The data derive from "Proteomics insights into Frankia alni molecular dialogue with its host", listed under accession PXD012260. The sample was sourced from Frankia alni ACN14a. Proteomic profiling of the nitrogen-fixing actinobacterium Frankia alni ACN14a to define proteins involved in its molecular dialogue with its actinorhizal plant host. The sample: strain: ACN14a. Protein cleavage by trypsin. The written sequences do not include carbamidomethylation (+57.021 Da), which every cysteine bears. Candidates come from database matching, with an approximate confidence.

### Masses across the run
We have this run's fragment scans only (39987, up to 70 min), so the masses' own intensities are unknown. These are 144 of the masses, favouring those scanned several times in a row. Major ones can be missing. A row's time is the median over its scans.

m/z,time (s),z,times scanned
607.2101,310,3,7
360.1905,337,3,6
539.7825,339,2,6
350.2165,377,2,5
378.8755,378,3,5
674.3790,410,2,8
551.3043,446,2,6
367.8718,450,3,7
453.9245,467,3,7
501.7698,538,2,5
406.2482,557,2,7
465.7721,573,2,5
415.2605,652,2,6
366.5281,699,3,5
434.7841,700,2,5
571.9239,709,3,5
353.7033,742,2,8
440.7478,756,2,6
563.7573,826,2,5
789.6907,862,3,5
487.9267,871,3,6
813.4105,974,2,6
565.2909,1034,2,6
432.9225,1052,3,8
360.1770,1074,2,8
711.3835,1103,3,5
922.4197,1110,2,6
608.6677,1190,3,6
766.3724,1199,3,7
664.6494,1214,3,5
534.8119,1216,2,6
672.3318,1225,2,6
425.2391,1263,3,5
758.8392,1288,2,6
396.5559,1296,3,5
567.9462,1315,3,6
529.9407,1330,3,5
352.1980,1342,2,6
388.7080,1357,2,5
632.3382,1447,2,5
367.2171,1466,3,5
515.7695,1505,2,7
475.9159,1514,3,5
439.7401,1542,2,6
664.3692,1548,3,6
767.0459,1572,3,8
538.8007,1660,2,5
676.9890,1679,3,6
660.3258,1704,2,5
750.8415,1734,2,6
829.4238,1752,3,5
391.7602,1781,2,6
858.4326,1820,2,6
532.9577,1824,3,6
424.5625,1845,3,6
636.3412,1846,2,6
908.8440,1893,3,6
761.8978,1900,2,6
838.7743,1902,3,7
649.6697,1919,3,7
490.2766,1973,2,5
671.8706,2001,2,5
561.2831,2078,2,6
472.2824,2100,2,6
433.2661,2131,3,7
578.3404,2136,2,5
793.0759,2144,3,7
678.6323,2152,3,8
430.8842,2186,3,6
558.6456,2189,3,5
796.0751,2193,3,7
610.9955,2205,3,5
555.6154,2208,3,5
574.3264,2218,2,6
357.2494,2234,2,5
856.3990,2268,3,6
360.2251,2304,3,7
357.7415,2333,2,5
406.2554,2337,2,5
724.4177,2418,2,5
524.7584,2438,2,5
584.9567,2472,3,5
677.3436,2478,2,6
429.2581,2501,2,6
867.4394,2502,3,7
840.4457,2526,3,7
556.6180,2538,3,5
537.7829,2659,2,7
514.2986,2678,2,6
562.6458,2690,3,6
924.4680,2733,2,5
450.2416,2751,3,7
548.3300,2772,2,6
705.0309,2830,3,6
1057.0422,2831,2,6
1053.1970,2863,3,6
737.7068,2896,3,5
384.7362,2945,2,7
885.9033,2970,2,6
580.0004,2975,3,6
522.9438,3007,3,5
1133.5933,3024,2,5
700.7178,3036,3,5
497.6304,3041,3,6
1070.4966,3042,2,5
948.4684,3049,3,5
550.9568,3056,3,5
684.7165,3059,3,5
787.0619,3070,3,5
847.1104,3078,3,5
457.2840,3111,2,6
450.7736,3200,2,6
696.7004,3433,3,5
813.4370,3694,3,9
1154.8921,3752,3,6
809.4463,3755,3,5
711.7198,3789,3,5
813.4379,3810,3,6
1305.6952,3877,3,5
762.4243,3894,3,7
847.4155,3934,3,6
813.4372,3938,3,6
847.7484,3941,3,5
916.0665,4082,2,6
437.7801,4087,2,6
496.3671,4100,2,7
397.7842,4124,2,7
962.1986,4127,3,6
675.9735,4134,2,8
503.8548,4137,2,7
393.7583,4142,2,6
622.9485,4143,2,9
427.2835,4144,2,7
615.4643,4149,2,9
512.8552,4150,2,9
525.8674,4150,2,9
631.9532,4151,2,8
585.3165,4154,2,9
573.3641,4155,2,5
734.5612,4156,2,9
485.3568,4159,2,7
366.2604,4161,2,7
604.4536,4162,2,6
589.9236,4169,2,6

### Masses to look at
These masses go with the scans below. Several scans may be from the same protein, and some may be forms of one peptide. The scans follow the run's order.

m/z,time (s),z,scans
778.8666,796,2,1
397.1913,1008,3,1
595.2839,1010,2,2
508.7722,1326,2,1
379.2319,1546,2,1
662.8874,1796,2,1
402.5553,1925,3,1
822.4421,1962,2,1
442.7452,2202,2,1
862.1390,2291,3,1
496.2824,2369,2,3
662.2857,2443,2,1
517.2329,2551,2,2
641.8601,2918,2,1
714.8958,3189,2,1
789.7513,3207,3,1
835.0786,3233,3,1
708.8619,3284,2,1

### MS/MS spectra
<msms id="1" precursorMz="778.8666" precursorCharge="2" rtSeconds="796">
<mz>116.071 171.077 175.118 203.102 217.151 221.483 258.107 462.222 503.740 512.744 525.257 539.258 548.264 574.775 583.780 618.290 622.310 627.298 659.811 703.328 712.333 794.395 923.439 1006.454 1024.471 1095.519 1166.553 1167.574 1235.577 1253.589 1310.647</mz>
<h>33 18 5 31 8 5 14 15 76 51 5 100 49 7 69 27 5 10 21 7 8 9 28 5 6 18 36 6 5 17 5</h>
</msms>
Best candidate: ARHDAATAETAASTSP [secure, 99%]
Protein: Acyl-CoA synthetase, long-chain fatty acid:CoA ligase (FRAAL3553, Q0RJW4)
Identified fragments: y1 (116.071), y2 (203.102), y5 (462.222), y11 (1006.454), b6 (622.310), b8 (794.395), b9 (923.439), b10 (1024.471), b10^2+ (512.744), b11 (1095.519), b11^2+ (548.264), b12 (1166.553), b12^2+ (583.780), b13 (1253.589), b13^2+ (627.298), b10-H2O^2+ (503.740), b11-H2O^2+ (539.258), b12-H2O^2+ (574.775), b13-H2O (1235.577), b13-H2O^2+ (618.290), b15-H2O^2+ (712.333), DAA internal (258.107)

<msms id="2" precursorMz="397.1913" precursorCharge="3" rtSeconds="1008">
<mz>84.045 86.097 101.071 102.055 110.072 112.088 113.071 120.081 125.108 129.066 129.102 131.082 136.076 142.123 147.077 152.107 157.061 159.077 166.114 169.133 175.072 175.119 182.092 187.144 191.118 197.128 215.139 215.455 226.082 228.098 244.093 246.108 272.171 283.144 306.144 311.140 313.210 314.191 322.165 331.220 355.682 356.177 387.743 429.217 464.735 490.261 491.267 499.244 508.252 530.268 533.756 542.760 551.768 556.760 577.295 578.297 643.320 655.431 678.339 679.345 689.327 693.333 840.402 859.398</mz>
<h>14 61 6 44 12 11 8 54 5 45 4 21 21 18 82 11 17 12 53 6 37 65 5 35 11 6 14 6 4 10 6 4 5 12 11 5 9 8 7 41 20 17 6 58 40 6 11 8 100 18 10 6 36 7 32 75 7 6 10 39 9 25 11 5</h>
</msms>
Best candidate: SSSAFYTDRR [secure, 99%]
Protein: Xaa-Pro aminopeptidase (pepP, Q0RDZ5)
Identified fragments: y1 (175.119), y2 (331.220), y2^2+ (166.114), y5^2+ (355.682), y6^2+ (429.217), y7^2+ (464.735), y8^2+ (508.252), y9^2+ (551.768), b2 (175.072), y2-H2O (313.210), y2-NH3 (314.191), y4-NH3 (530.268), y5-NH3 (693.333), y6-NH3 (840.402), y8-H2O^2+ (499.244), y9-H2O^2+ (542.760), b2-H2O (157.061), b3-H2O (244.093), a2 (147.077), SA-CO internal (131.082), SA internal (159.077), SSA-H2O internal (228.098), SSA internal (246.108), FY-CO internal (283.144), SAF internal (306.144), FY internal (311.140), immonium R-NH3 (112.088), immonium F (120.081), immonium Y (136.076)

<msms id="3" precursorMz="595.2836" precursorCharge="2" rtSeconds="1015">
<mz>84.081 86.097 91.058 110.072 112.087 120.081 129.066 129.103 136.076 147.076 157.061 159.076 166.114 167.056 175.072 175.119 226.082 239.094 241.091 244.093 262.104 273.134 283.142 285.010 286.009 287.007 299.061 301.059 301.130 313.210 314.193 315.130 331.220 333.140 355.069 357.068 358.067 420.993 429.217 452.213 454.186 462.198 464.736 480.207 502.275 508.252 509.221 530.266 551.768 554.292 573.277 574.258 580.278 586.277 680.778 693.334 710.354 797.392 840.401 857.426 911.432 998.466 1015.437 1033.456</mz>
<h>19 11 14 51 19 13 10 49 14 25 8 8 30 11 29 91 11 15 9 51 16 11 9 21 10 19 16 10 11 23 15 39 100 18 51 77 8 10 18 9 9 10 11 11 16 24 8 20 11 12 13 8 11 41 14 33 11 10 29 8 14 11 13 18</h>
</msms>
Same neutral mass as scan 2, at another charge and at about the same time. Recurring here: that scan's b2, y1, y2, y6^2+, y7^2+, y8^2+ and y9^2+.
Best candidate: SSSAFYTDRR [secure, 99%]
Protein: Xaa-Pro aminopeptidase (pepP, Q0RDZ5)
Identified fragments: y1 (175.119), y2 (331.220), y5 (710.354), y6 (857.426), y6^2+ (429.217), y7^2+ (464.736), y8^2+ (508.252), y9^2+ (551.768), b2 (175.072), b3 (262.104), b4 (333.140), b5 (480.207), y2-H2O (313.210), y2-NH3 (314.193), y4-NH3 (530.266), y5-NH3 (693.334), y6-NH3 (840.401), y7-NH3 (911.432), y8-NH3 (998.466), b2-H2O (157.061), b3-H2O (244.093), b4-H2O (315.130), b5-H2O (462.198), a2 (147.076), a5 (452.213), precursor-H2O^2+ (586.277), SA internal (159.076), immonium R-NH3 (112.087), immonium F (120.081), immonium Y (136.076)

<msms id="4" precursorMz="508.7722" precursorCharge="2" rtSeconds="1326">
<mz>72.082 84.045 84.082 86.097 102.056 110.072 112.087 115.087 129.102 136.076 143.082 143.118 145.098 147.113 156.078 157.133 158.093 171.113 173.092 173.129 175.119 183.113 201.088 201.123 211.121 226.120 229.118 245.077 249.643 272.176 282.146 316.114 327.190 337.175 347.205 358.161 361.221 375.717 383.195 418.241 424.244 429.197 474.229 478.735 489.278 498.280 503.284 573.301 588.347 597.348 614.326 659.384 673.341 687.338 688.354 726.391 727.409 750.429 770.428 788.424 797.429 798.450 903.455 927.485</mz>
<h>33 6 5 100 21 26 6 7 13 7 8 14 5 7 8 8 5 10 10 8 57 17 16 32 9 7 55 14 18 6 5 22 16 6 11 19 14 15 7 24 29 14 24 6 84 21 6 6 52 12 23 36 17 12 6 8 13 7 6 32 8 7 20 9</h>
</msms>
Best candidate: LDEAVAATAR [secure, 99%]
Protein: Xaa-Pro aminopeptidase (pepP, Q0RDZ5)
Identified fragments: y1 (175.119), y3 (347.205), y4 (418.241), y5 (489.278), y6 (588.347), y7 (659.384), y8 (788.424), y9 (903.455), b2 (229.118), b3 (358.161), b4 (429.197), y1-NH3 (158.093), a2 (201.123), AA-CO internal (115.087), AA internal (143.082), AV-CO internal (143.118), AT-CO internal (145.098), AV internal (171.113), AT internal (173.092), EA internal (201.088), DE internal (245.077), DEA internal (316.114), immonium V (72.082), immonium E-H2O (84.045), immonium L/I (86.097), immonium E (102.056), immonium R-NH3 (112.087)

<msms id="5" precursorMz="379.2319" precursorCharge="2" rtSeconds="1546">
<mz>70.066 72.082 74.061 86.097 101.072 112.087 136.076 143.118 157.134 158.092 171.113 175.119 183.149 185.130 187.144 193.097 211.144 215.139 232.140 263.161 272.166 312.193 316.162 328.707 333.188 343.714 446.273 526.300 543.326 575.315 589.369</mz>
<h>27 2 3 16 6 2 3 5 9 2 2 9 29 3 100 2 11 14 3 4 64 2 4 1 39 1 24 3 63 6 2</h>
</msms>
Best candidate: TLPITGR [secure, 99%]
Protein: Xaa-Pro aminopeptidase (pepP, Q0RDZ5)
Identified fragments: y1 (175.119), y2 (232.140), y3 (333.188), y4 (446.273), y5 (543.326), y5^2+ (272.166), y6^2+ (328.707), b2 (215.139), b3 (312.193), y1-NH3 (158.092), y3-NH3 (316.162), y5-NH3 (526.300), y5-H2O^2+ (263.161), a1 (74.061), a2 (187.144), LP-CO internal (183.149), LP internal (211.144), immonium P (70.066), immonium L/I (86.097), immonium R-NH3 (112.087)

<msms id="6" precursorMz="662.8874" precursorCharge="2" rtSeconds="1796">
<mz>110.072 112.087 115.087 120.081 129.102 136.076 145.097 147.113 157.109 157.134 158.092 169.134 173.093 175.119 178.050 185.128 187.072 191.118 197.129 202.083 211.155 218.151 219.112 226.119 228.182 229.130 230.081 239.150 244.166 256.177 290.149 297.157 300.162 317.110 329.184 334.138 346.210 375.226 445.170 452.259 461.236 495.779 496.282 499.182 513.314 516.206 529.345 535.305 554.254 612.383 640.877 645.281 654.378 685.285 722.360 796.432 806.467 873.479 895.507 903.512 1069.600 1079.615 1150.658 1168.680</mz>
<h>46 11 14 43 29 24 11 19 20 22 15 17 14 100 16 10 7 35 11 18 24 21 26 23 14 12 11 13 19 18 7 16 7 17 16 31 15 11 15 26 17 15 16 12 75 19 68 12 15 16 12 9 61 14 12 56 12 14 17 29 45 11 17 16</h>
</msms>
Best candidate: RVPVTQDVLAAR [secure, 99%]
Protein: Acyl-CoA synthetase, long-chain fatty acid:CoA ligase (FRAAL3553, Q0RJW4)
Identified fragments: y1 (175.119), y5 (529.345), y8 (873.479), y10 (1069.600), y10^2+ (535.305), y11 (1168.680), b2 (256.177), b7 (796.432), b8 (895.507), b10 (1079.615), b11 (1150.658), y1-H2O (157.109), y1-NH3 (158.092), y2-NH3 (229.130), b2-NH3 (239.150), b9-NH3^2+ (496.282), a2 (228.182), precursor-NH3^2+ (654.378), VTQ internal (329.184), immonium R-NH3 (112.087)

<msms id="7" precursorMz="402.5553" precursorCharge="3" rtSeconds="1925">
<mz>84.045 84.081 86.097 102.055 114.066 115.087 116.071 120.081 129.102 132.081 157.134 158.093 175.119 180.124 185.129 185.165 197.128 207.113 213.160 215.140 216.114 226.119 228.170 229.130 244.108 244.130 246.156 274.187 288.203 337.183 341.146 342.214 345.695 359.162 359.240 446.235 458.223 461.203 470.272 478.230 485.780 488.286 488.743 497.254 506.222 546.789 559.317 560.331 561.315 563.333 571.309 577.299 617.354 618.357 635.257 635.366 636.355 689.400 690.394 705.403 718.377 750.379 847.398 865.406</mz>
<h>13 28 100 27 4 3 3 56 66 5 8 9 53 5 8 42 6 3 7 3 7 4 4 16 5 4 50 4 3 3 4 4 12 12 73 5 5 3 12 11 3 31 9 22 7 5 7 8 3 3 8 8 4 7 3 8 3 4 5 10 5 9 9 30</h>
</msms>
Best candidate: LVKDDFEIAR [secure, 99%]
Protein: Xaa-Pro aminopeptidase (pepP, Q0RDZ5)
Identified fragments: y1 (175.119), y2 (246.156), y3 (359.240), y3^2+ (180.124), y4 (488.286), y6 (750.379), y7 (865.406), y8^2+ (497.254), y9^2+ (546.789), b2 (213.160), b5 (571.309), b6 (718.377), y1-NH3 (158.093), y2-NH3 (229.130), y3-NH3 (342.214), y4-H2O (470.272), y7-H2O (847.398), y8-NH3^2+ (488.743), a2 (185.165), IA-CO internal (157.134), IA internal (185.129), VK internal (228.170), KD internal (244.130), VKDD internal (458.223), KDDF internal (506.222), immonium E-H2O (84.045), immonium K-NH3 (84.081), immonium L/I (86.097), immonium E (102.055), immonium F (120.081)

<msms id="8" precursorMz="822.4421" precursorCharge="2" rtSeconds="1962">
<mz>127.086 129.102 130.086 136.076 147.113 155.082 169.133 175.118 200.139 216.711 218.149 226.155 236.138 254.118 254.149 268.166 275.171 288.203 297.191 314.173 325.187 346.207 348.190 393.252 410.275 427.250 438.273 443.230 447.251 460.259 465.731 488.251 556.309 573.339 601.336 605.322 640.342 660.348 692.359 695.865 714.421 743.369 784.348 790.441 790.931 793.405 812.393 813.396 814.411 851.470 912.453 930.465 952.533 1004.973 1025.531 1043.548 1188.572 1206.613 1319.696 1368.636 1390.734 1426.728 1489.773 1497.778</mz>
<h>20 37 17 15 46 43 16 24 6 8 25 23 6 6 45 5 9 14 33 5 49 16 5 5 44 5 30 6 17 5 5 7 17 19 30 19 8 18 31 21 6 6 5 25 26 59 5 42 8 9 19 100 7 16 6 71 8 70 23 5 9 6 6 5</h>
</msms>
Best candidate: GPVALYLHTSGTTGAAK [secure, 99%]
Protein: Acyl-CoA synthetase, long-chain fatty acid:CoA ligase (FRAAL3553, Q0RJW4)
Identified fragments: y1 (147.113), y2 (218.149), y4 (346.207), y5 (447.251), y7 (605.322), y8 (692.359), y9 (793.405), y10 (930.465), y10^2+ (465.731), y11 (1043.548), y12 (1206.613), y13 (1319.696), y13^2+ (660.348), y14 (1390.734), y14^2+ (695.865), b2 (155.082), b3 (254.149), b4 (325.187), b5 (438.273), b6 (601.336), b7 (714.421), b8 (851.470), b9 (952.533), b15 (1426.728), b16 (1497.778), y1-H2O (129.102), y1-NH3 (130.086), y2-H2O (200.139), y10-H2O (912.453), y11-H2O (1025.531), b3-H2O (236.138), a2 (127.086), a3 (226.155), a4 (297.191), a5 (410.275), a6 (573.339), PVA internal (268.166), ALY internal (348.190), immonium Y (136.076)

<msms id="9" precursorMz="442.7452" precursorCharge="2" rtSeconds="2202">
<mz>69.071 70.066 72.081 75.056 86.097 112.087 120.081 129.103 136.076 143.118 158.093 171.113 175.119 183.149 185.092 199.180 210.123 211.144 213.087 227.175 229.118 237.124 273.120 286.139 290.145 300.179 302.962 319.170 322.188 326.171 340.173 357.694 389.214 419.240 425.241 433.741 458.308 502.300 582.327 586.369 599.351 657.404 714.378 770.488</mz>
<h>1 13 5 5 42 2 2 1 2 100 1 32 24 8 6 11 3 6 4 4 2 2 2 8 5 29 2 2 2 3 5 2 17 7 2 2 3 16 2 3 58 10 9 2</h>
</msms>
Best candidate: GIDPLVDR [secure, 99%]
Protein: Xaa-Pro aminopeptidase (pepP, Q0RDZ5)
Identified fragments: y1 (175.119), y2 (290.145), y3 (389.214), y4 (502.300), y5 (599.351), y5^2+ (300.179), y6 (714.378), y6^2+ (357.694), b2 (171.113), b3 (286.139), y1-NH3 (158.093), y2-NH3 (273.120), y5-NH3 (582.327), a2 (143.118), precursor-H2O^2+ (433.741), PL-CO internal (183.149), DP-CO internal (185.092), PL internal (211.144), DP internal (213.087), ID internal (229.118), IDP internal (326.171), DPLV internal (425.241), immonium P (70.066), immonium V (72.081), immonium L/I (86.097), immonium R-NH3 (112.087)

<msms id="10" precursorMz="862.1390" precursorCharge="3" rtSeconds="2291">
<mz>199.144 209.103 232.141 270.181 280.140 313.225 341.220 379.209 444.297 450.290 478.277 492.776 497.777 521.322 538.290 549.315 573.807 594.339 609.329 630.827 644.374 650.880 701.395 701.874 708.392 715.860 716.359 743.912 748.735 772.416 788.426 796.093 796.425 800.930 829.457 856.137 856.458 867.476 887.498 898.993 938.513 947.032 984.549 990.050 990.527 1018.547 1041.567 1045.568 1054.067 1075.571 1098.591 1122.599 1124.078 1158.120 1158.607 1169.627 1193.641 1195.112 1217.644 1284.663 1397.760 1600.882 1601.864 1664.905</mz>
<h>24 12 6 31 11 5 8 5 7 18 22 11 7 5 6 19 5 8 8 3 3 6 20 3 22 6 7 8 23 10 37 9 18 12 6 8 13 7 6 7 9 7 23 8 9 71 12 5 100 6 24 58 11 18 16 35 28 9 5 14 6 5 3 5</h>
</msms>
Best candidate: VVAAHAGSARPAVLDAGGPVSGAELVGR [secure, 99%]
Protein: Acyl-CoA synthetase, long-chain fatty acid:CoA ligase (FRAAL3553, Q0RJW4)
Identified fragments: y2 (232.141), y4 (444.297), y6 (644.374), y7 (701.395), y8 (788.426), y9 (887.498), y10 (984.549), y10^2+ (492.776), y11 (1041.567), y12 (1098.591), y13 (1169.627), y14 (1284.663), y15 (1397.760), y18 (1664.905), y21^2+ (990.050), y22^2+ (1018.547), y23^2+ (1054.067), y24^2+ (1122.599), y25^2+ (1158.120), y26^2+ (1193.641), y26^3+ (796.093), b2 (199.144), b3 (270.181), b4 (341.220), b5 (478.277), b6 (549.315), b13^2+ (594.339), b14^2+ (650.880), b15^2+ (708.392), b16^2+ (743.912), b17^2+ (772.416), b18^2+ (800.930), b20^2+ (898.993), y23-NH3^2+ (1045.568), a4 (313.225), a6 (521.322), precursor-H2O^3+ (856.137), precursor-NH3^3+ (856.458), AH internal (209.103), AAH internal (280.140), VAAH internal (379.209), y26^3+ M+1 (796.425)

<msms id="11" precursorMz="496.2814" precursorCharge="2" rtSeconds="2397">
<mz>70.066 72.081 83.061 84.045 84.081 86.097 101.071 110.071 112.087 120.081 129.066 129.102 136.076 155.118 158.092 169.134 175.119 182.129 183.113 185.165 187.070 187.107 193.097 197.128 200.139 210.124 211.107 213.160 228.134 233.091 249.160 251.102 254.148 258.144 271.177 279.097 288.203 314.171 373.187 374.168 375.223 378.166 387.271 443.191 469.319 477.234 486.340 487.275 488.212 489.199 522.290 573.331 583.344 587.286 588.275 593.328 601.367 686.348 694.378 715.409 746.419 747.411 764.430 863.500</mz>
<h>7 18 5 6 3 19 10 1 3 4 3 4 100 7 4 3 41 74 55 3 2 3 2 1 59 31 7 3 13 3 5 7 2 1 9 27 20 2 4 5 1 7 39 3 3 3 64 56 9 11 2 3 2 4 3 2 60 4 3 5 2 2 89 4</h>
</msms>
Best candidate: QVYDVVLR [secure, 99%]
Protein: Xaa-Pro aminopeptidase (pepP, Q0RDZ5)
Identified fragments: y1 (175.119), y2 (288.203), y3 (387.271), y4 (486.340), y5 (601.367), y6 (764.430), y7 (863.500), b2 (228.134), y1-NH3 (158.092), y2-NH3 (271.177), y6-H2O (746.419), b2-H2O (210.124), b2-NH3 (211.107), b3-H2O (373.187), b3-NH3 (374.168), b4-H2O (488.212), b4-NH3 (489.199), b5-H2O (587.286), b6-H2O (686.348), a1 (101.071), a2 (200.139), precursor-H2O^2+ (487.275), VL-CO internal (185.165), VL internal (213.160), YD-CO internal (251.102), YD internal (279.097), DVV internal (314.171), VYD internal (378.166), VYDV internal (477.234), immonium V (72.081), immonium Q-NH3 (84.045), immonium L/I (86.097), immonium R-NH3 (112.087), immonium Y (136.076)

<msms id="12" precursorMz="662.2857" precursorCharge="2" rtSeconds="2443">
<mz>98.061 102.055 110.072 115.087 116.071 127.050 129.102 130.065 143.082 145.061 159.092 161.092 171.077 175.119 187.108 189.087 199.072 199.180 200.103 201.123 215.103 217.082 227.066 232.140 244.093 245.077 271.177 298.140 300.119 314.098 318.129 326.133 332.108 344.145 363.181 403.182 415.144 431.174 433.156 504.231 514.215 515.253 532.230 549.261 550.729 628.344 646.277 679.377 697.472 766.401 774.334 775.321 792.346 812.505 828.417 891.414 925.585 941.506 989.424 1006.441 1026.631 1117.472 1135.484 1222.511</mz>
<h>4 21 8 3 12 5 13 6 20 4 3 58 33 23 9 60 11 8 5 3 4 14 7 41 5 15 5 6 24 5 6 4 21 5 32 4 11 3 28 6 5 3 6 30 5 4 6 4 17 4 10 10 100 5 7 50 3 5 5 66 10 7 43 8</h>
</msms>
Best candidate: TSEDVENWMGR [secure, 99%]
Protein: Xaa-Pro aminopeptidase (pepP, Q0RDZ5)
Identified fragments: y1 (175.119), y2 (232.140), y3 (363.181), y4 (549.261), y6 (792.346), y7 (891.414), y8 (1006.441), y9 (1135.484), y10 (1222.511), b2 (189.087), b3 (318.129), b4 (433.156), b5 (532.230), y5-NH3 (646.277), y6-H2O (774.334), y9-H2O (1117.472), b2-H2O (171.077), b3-H2O (300.119), b4-H2O (415.144), b5-H2O (514.215), a2 (161.092), a5 (504.231), DV-CO internal (187.108), SE-H2O internal (199.072), DV internal (215.103), SE internal (217.082), ED-H2O internal (227.066), EN internal (244.093), ED internal (245.077), SED-H2O internal (314.098), EDV-H2O internal (326.133), SED internal (332.108), EDV internal (344.145), SEDV internal (431.174), immonium E (102.055), immonium W (159.092)

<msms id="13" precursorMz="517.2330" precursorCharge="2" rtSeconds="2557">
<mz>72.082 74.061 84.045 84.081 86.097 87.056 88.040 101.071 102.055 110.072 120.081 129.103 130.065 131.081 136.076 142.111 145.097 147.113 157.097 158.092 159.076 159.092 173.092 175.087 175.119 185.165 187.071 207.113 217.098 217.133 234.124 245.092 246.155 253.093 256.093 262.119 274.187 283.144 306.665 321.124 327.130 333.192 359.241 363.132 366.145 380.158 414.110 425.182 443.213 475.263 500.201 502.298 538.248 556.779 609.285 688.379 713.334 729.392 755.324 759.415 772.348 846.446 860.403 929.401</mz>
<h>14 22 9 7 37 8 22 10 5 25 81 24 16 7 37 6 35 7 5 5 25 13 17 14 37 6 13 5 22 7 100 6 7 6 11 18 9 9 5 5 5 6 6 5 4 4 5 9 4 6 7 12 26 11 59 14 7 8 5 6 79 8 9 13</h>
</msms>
Best candidate: unknown

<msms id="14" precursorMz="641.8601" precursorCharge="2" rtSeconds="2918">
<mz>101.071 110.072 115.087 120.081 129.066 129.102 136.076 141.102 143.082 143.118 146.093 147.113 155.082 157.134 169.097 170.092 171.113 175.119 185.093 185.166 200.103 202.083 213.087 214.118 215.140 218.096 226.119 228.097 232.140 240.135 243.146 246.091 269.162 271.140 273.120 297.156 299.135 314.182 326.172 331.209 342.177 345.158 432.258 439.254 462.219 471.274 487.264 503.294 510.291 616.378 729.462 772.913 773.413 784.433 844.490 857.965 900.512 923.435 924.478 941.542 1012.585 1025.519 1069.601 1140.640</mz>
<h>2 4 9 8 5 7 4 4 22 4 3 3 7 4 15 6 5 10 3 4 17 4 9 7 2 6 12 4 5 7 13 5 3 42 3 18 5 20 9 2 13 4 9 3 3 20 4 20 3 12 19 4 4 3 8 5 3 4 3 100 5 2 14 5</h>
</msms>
Best candidate: AAAGAPDLLATVGR [secure, 99%]
Protein: Acyl-CoA synthetase, long-chain fatty acid:CoA ligase (FRAAL3553, Q0RJW4)
Identified fragments: y1 (175.119), y2 (232.140), y3 (331.209), y4 (432.258), y5 (503.294), y6 (616.378), y7 (729.462), y8 (844.490), y9 (941.542), y9^2+ (471.274), y10 (1012.585), y11 (1069.601), y12 (1140.640), b2 (143.082), b3 (214.118), b4 (271.140), b5 (342.177), y3-NH3 (314.182), a2 (115.087), a4 (243.146), AG-CO internal (101.071), AG internal (129.066), AP-CO internal (141.102), AP internal (169.097), PD-CO internal (185.093), AAG internal (200.103), PD internal (213.087), GAP internal (226.119), AGAP internal (297.156), PDL internal (326.172), PDLL internal (439.254), PDLLA internal (510.291)

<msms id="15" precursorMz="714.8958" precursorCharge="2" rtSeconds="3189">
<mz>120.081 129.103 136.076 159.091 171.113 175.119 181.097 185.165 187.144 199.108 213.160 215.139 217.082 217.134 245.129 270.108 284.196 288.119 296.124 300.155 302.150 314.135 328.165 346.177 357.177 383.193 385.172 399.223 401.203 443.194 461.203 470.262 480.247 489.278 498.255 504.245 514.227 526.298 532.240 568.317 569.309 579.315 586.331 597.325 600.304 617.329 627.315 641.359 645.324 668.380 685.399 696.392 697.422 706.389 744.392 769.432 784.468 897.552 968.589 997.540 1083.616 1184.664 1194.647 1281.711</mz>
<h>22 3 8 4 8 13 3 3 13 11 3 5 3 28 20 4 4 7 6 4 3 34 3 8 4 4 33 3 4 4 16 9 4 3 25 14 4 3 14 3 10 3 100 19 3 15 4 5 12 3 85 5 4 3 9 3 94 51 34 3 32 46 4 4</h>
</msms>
Best candidate: FPTDALVVPSGGLR [secure, 99%]
Protein: Xaa-Pro aminopeptidase (pepP, Q0RDZ5)
Identified fragments: y1 (175.119), y5 (489.278), y6 (586.331), y7 (685.399), y8 (784.468), y9 (897.552), y10 (968.589), y11 (1083.616), y12 (1184.664), y13 (1281.711), y13^2+ (641.359), b2 (245.129), b3 (346.177), b4 (461.203), b5 (532.240), b6 (645.324), b7 (744.392), y6-H2O (568.317), y6-NH3 (569.309), b3-H2O (328.165), b4-H2O (443.194), b5-H2O (514.227), b6-H2O (627.315), a2 (217.134), a5 (504.245), a6 (617.329), precursor-NH3^2+ (706.389), GL internal (171.113), PT-H2O internal (181.097), LV-CO internal (185.165), PT internal (199.108), LV internal (213.160), TD internal (217.082), TDA-H2O internal (270.108), ALV internal (284.196), TDA internal (288.119), PTD-H2O internal (296.124), DAL internal (300.155), PTD internal (314.135), PTDA internal (385.172), DALV internal (399.223), TDAL internal (401.203), PTDAL internal (498.255), PTDALV internal (597.325), immonium F (120.081)

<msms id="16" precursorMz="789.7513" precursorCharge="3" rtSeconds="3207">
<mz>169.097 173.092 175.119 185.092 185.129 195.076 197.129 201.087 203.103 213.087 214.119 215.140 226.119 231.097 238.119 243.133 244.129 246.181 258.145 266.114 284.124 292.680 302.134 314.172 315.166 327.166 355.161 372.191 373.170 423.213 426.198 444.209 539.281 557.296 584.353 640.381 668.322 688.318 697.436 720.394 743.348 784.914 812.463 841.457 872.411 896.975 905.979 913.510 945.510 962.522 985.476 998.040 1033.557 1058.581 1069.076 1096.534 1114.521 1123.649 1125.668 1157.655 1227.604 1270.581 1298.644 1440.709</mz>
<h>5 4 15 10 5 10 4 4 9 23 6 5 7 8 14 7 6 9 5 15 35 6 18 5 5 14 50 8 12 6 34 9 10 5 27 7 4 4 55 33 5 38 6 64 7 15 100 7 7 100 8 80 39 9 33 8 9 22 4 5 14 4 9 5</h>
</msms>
Best candidate: ETAAALEIECRPLTDLPGALAR [secure, 99%]
Protein: Xaa-Pro aminopeptidase (pepP, Q0RDZ5)
Identified fragments: y1 (175.119), y6 (584.353), y6^2+ (292.680), y7 (697.436), y8 (812.463), y9 (913.510), y11 (1123.649), y12^2+ (640.381), y13^2+ (720.394), y14^2+ (784.914), y15^2+ (841.457), y16^2+ (905.979), y17^2+ (962.522), y18^2+ (998.040), y19^2+ (1033.557), y20^2+ (1069.076), b2 (231.097), b3 (302.134), b4 (373.170), b5 (444.209), b6 (557.296), y16-H2O^2+ (896.975), b2-H2O (213.087), b3-H2O (284.124), b4-H2O (355.161), b5-H2O (426.198), b6-H2O (539.281), b7-H2O (668.322), a2 (203.103), TA internal (173.092), AL internal (185.129), LT-H2O internal (197.129), AAA internal (214.119), LT internal (215.140), PGA internal (226.119), LE internal (243.133), TAA internal (244.129), ALE internal (314.172), TAAA internal (315.166)

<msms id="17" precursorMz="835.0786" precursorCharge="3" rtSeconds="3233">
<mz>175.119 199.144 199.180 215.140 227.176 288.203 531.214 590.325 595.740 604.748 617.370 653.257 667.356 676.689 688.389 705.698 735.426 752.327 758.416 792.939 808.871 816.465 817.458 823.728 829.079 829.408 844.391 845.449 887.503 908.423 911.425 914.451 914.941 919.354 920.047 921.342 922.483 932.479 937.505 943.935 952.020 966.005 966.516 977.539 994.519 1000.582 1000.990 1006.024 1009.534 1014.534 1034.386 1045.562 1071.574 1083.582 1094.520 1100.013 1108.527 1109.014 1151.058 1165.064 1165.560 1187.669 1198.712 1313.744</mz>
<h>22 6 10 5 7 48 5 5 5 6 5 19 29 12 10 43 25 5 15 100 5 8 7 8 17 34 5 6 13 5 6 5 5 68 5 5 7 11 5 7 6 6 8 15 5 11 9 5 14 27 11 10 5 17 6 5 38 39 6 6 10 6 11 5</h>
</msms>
Best candidate: WSDDRSGDDRDVVLAQALSELR [secure, 99%]
Protein: Xaa-Pro aminopeptidase (pepP, Q0RDZ5)
Identified fragments: y1 (175.119), y2 (288.203), y5 (617.370), y6 (688.389), y7 (816.465), y8 (887.503), y9 (1000.582), y11 (1198.712), y12 (1313.744), y13^2+ (735.426), y14^2+ (792.939), y17^2+ (922.483), y19^3+ (705.698), b8 (919.354), b9 (1034.386), b10^2+ (595.740), b11^2+ (653.257), b13^2+ (752.327), b14^2+ (808.871), b15^2+ (844.391), b16^2+ (908.423), b17^2+ (943.935), b20^2+ (1108.527), b21^2+ (1165.064), b20-NH3^2+ (1100.013), precursor-H2O^3+ (829.079), precursor-NH3^3+ (829.408), VV internal (199.144), b21^2+ M+1 (1165.560)

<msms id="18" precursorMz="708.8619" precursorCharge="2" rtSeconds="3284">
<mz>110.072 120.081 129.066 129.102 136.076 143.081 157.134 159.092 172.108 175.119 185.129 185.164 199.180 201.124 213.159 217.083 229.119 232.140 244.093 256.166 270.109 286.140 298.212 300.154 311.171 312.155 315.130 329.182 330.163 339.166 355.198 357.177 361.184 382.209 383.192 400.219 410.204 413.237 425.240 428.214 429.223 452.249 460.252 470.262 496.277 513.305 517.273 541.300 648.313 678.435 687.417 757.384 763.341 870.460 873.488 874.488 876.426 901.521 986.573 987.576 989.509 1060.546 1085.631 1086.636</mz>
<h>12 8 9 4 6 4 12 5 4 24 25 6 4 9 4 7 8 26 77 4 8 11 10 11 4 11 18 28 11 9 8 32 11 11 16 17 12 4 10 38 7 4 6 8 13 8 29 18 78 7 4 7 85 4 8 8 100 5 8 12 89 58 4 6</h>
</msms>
Best candidate: AGDLALLDMGVEGR [secure, 99%]
Protein: Xaa-Pro aminopeptidase (pepP, Q0RDZ5)
Identified fragments: y1 (175.119), y2 (232.140), y3 (361.184), y4 (460.252), y5 (517.273), y6 (648.313), y7 (763.341), y8 (876.426), y9 (989.509), y10 (1060.546), b2 (129.066), b3 (244.093), b4 (357.177), b5 (428.214), b6 (541.300), b4-H2O (339.166), b5-H2O (410.204), a4 (329.182), a5 (400.219), a6 (513.305), LA-CO internal (157.134), LA internal (185.129), DL-CO internal (201.124), DL internal (229.119), GDL internal (286.140), LAL internal (298.212), DLA internal (300.154), DLAL internal (413.237)

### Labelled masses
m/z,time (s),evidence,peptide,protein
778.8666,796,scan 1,ARHDAATAETAASTSP,"Acyl-CoA synthetase, long-chain fatty acid:CoA ligase (Q0RJW4)"
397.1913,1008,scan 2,SSSAFYTDRR,pepP
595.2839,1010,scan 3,SSSAFYTDRR,pepP
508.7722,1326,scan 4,LDEAVAATAR,pepP
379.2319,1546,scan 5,TLPITGR,pepP
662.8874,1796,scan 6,RVPVTQDVLAAR,"Acyl-CoA synthetase, long-chain fatty acid:CoA ligase (Q0RJW4)"
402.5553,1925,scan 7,LVKDDFEIAR,pepP
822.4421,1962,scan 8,GPVALYLHTSGTTGAAK,"Acyl-CoA synthetase, long-chain fatty acid:CoA ligase (Q0RJW4)"
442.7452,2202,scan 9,GIDPLVDR,pepP
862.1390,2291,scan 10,VVAAHAGSARPAVLDAGGPVSGAELVGR,"Acyl-CoA synthetase, long-chain fatty acid:CoA ligase (Q0RJW4)"
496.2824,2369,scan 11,QVYDVVLR,pepP
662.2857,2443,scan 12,TSEDVENWMGR,pepP
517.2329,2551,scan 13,unknown,-
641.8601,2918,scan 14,AAAGAPDLLATVGR,"Acyl-CoA synthetase, long-chain fatty acid:CoA ligase (Q0RJW4)"
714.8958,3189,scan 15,FPTDALVVPSGGLR,pepP
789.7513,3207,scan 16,ETAAALEIECRPLTDLPGALAR,pepP
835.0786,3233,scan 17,WSDDRSGDDRDVVLAQALSELR,pepP
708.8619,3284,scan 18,AGDLALLDMGVEGR,pepP

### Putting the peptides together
- Scans 1, 6, 8, 10 and 14: 5 peptides of Acyl-CoA synthetase, long-chain fatty acid:CoA ligase (FRAAL3553, Q0RJW4). These scans cover residues 10-37, 143-171, 305-318 and 473-488 of its 488 residues.
- Scans 2, 3, 4, 5, 7, 9, 11, 12, 15, 16, 17 and 18: 11 peptides of Xaa-Pro aminopeptidase (pepP, Q0RDZ5). These scans cover residues 5-18, 70-79, 93-114, 125-132, 137-178, 241-254, 264-270, 277-284 and 425-435 of its 439 residues.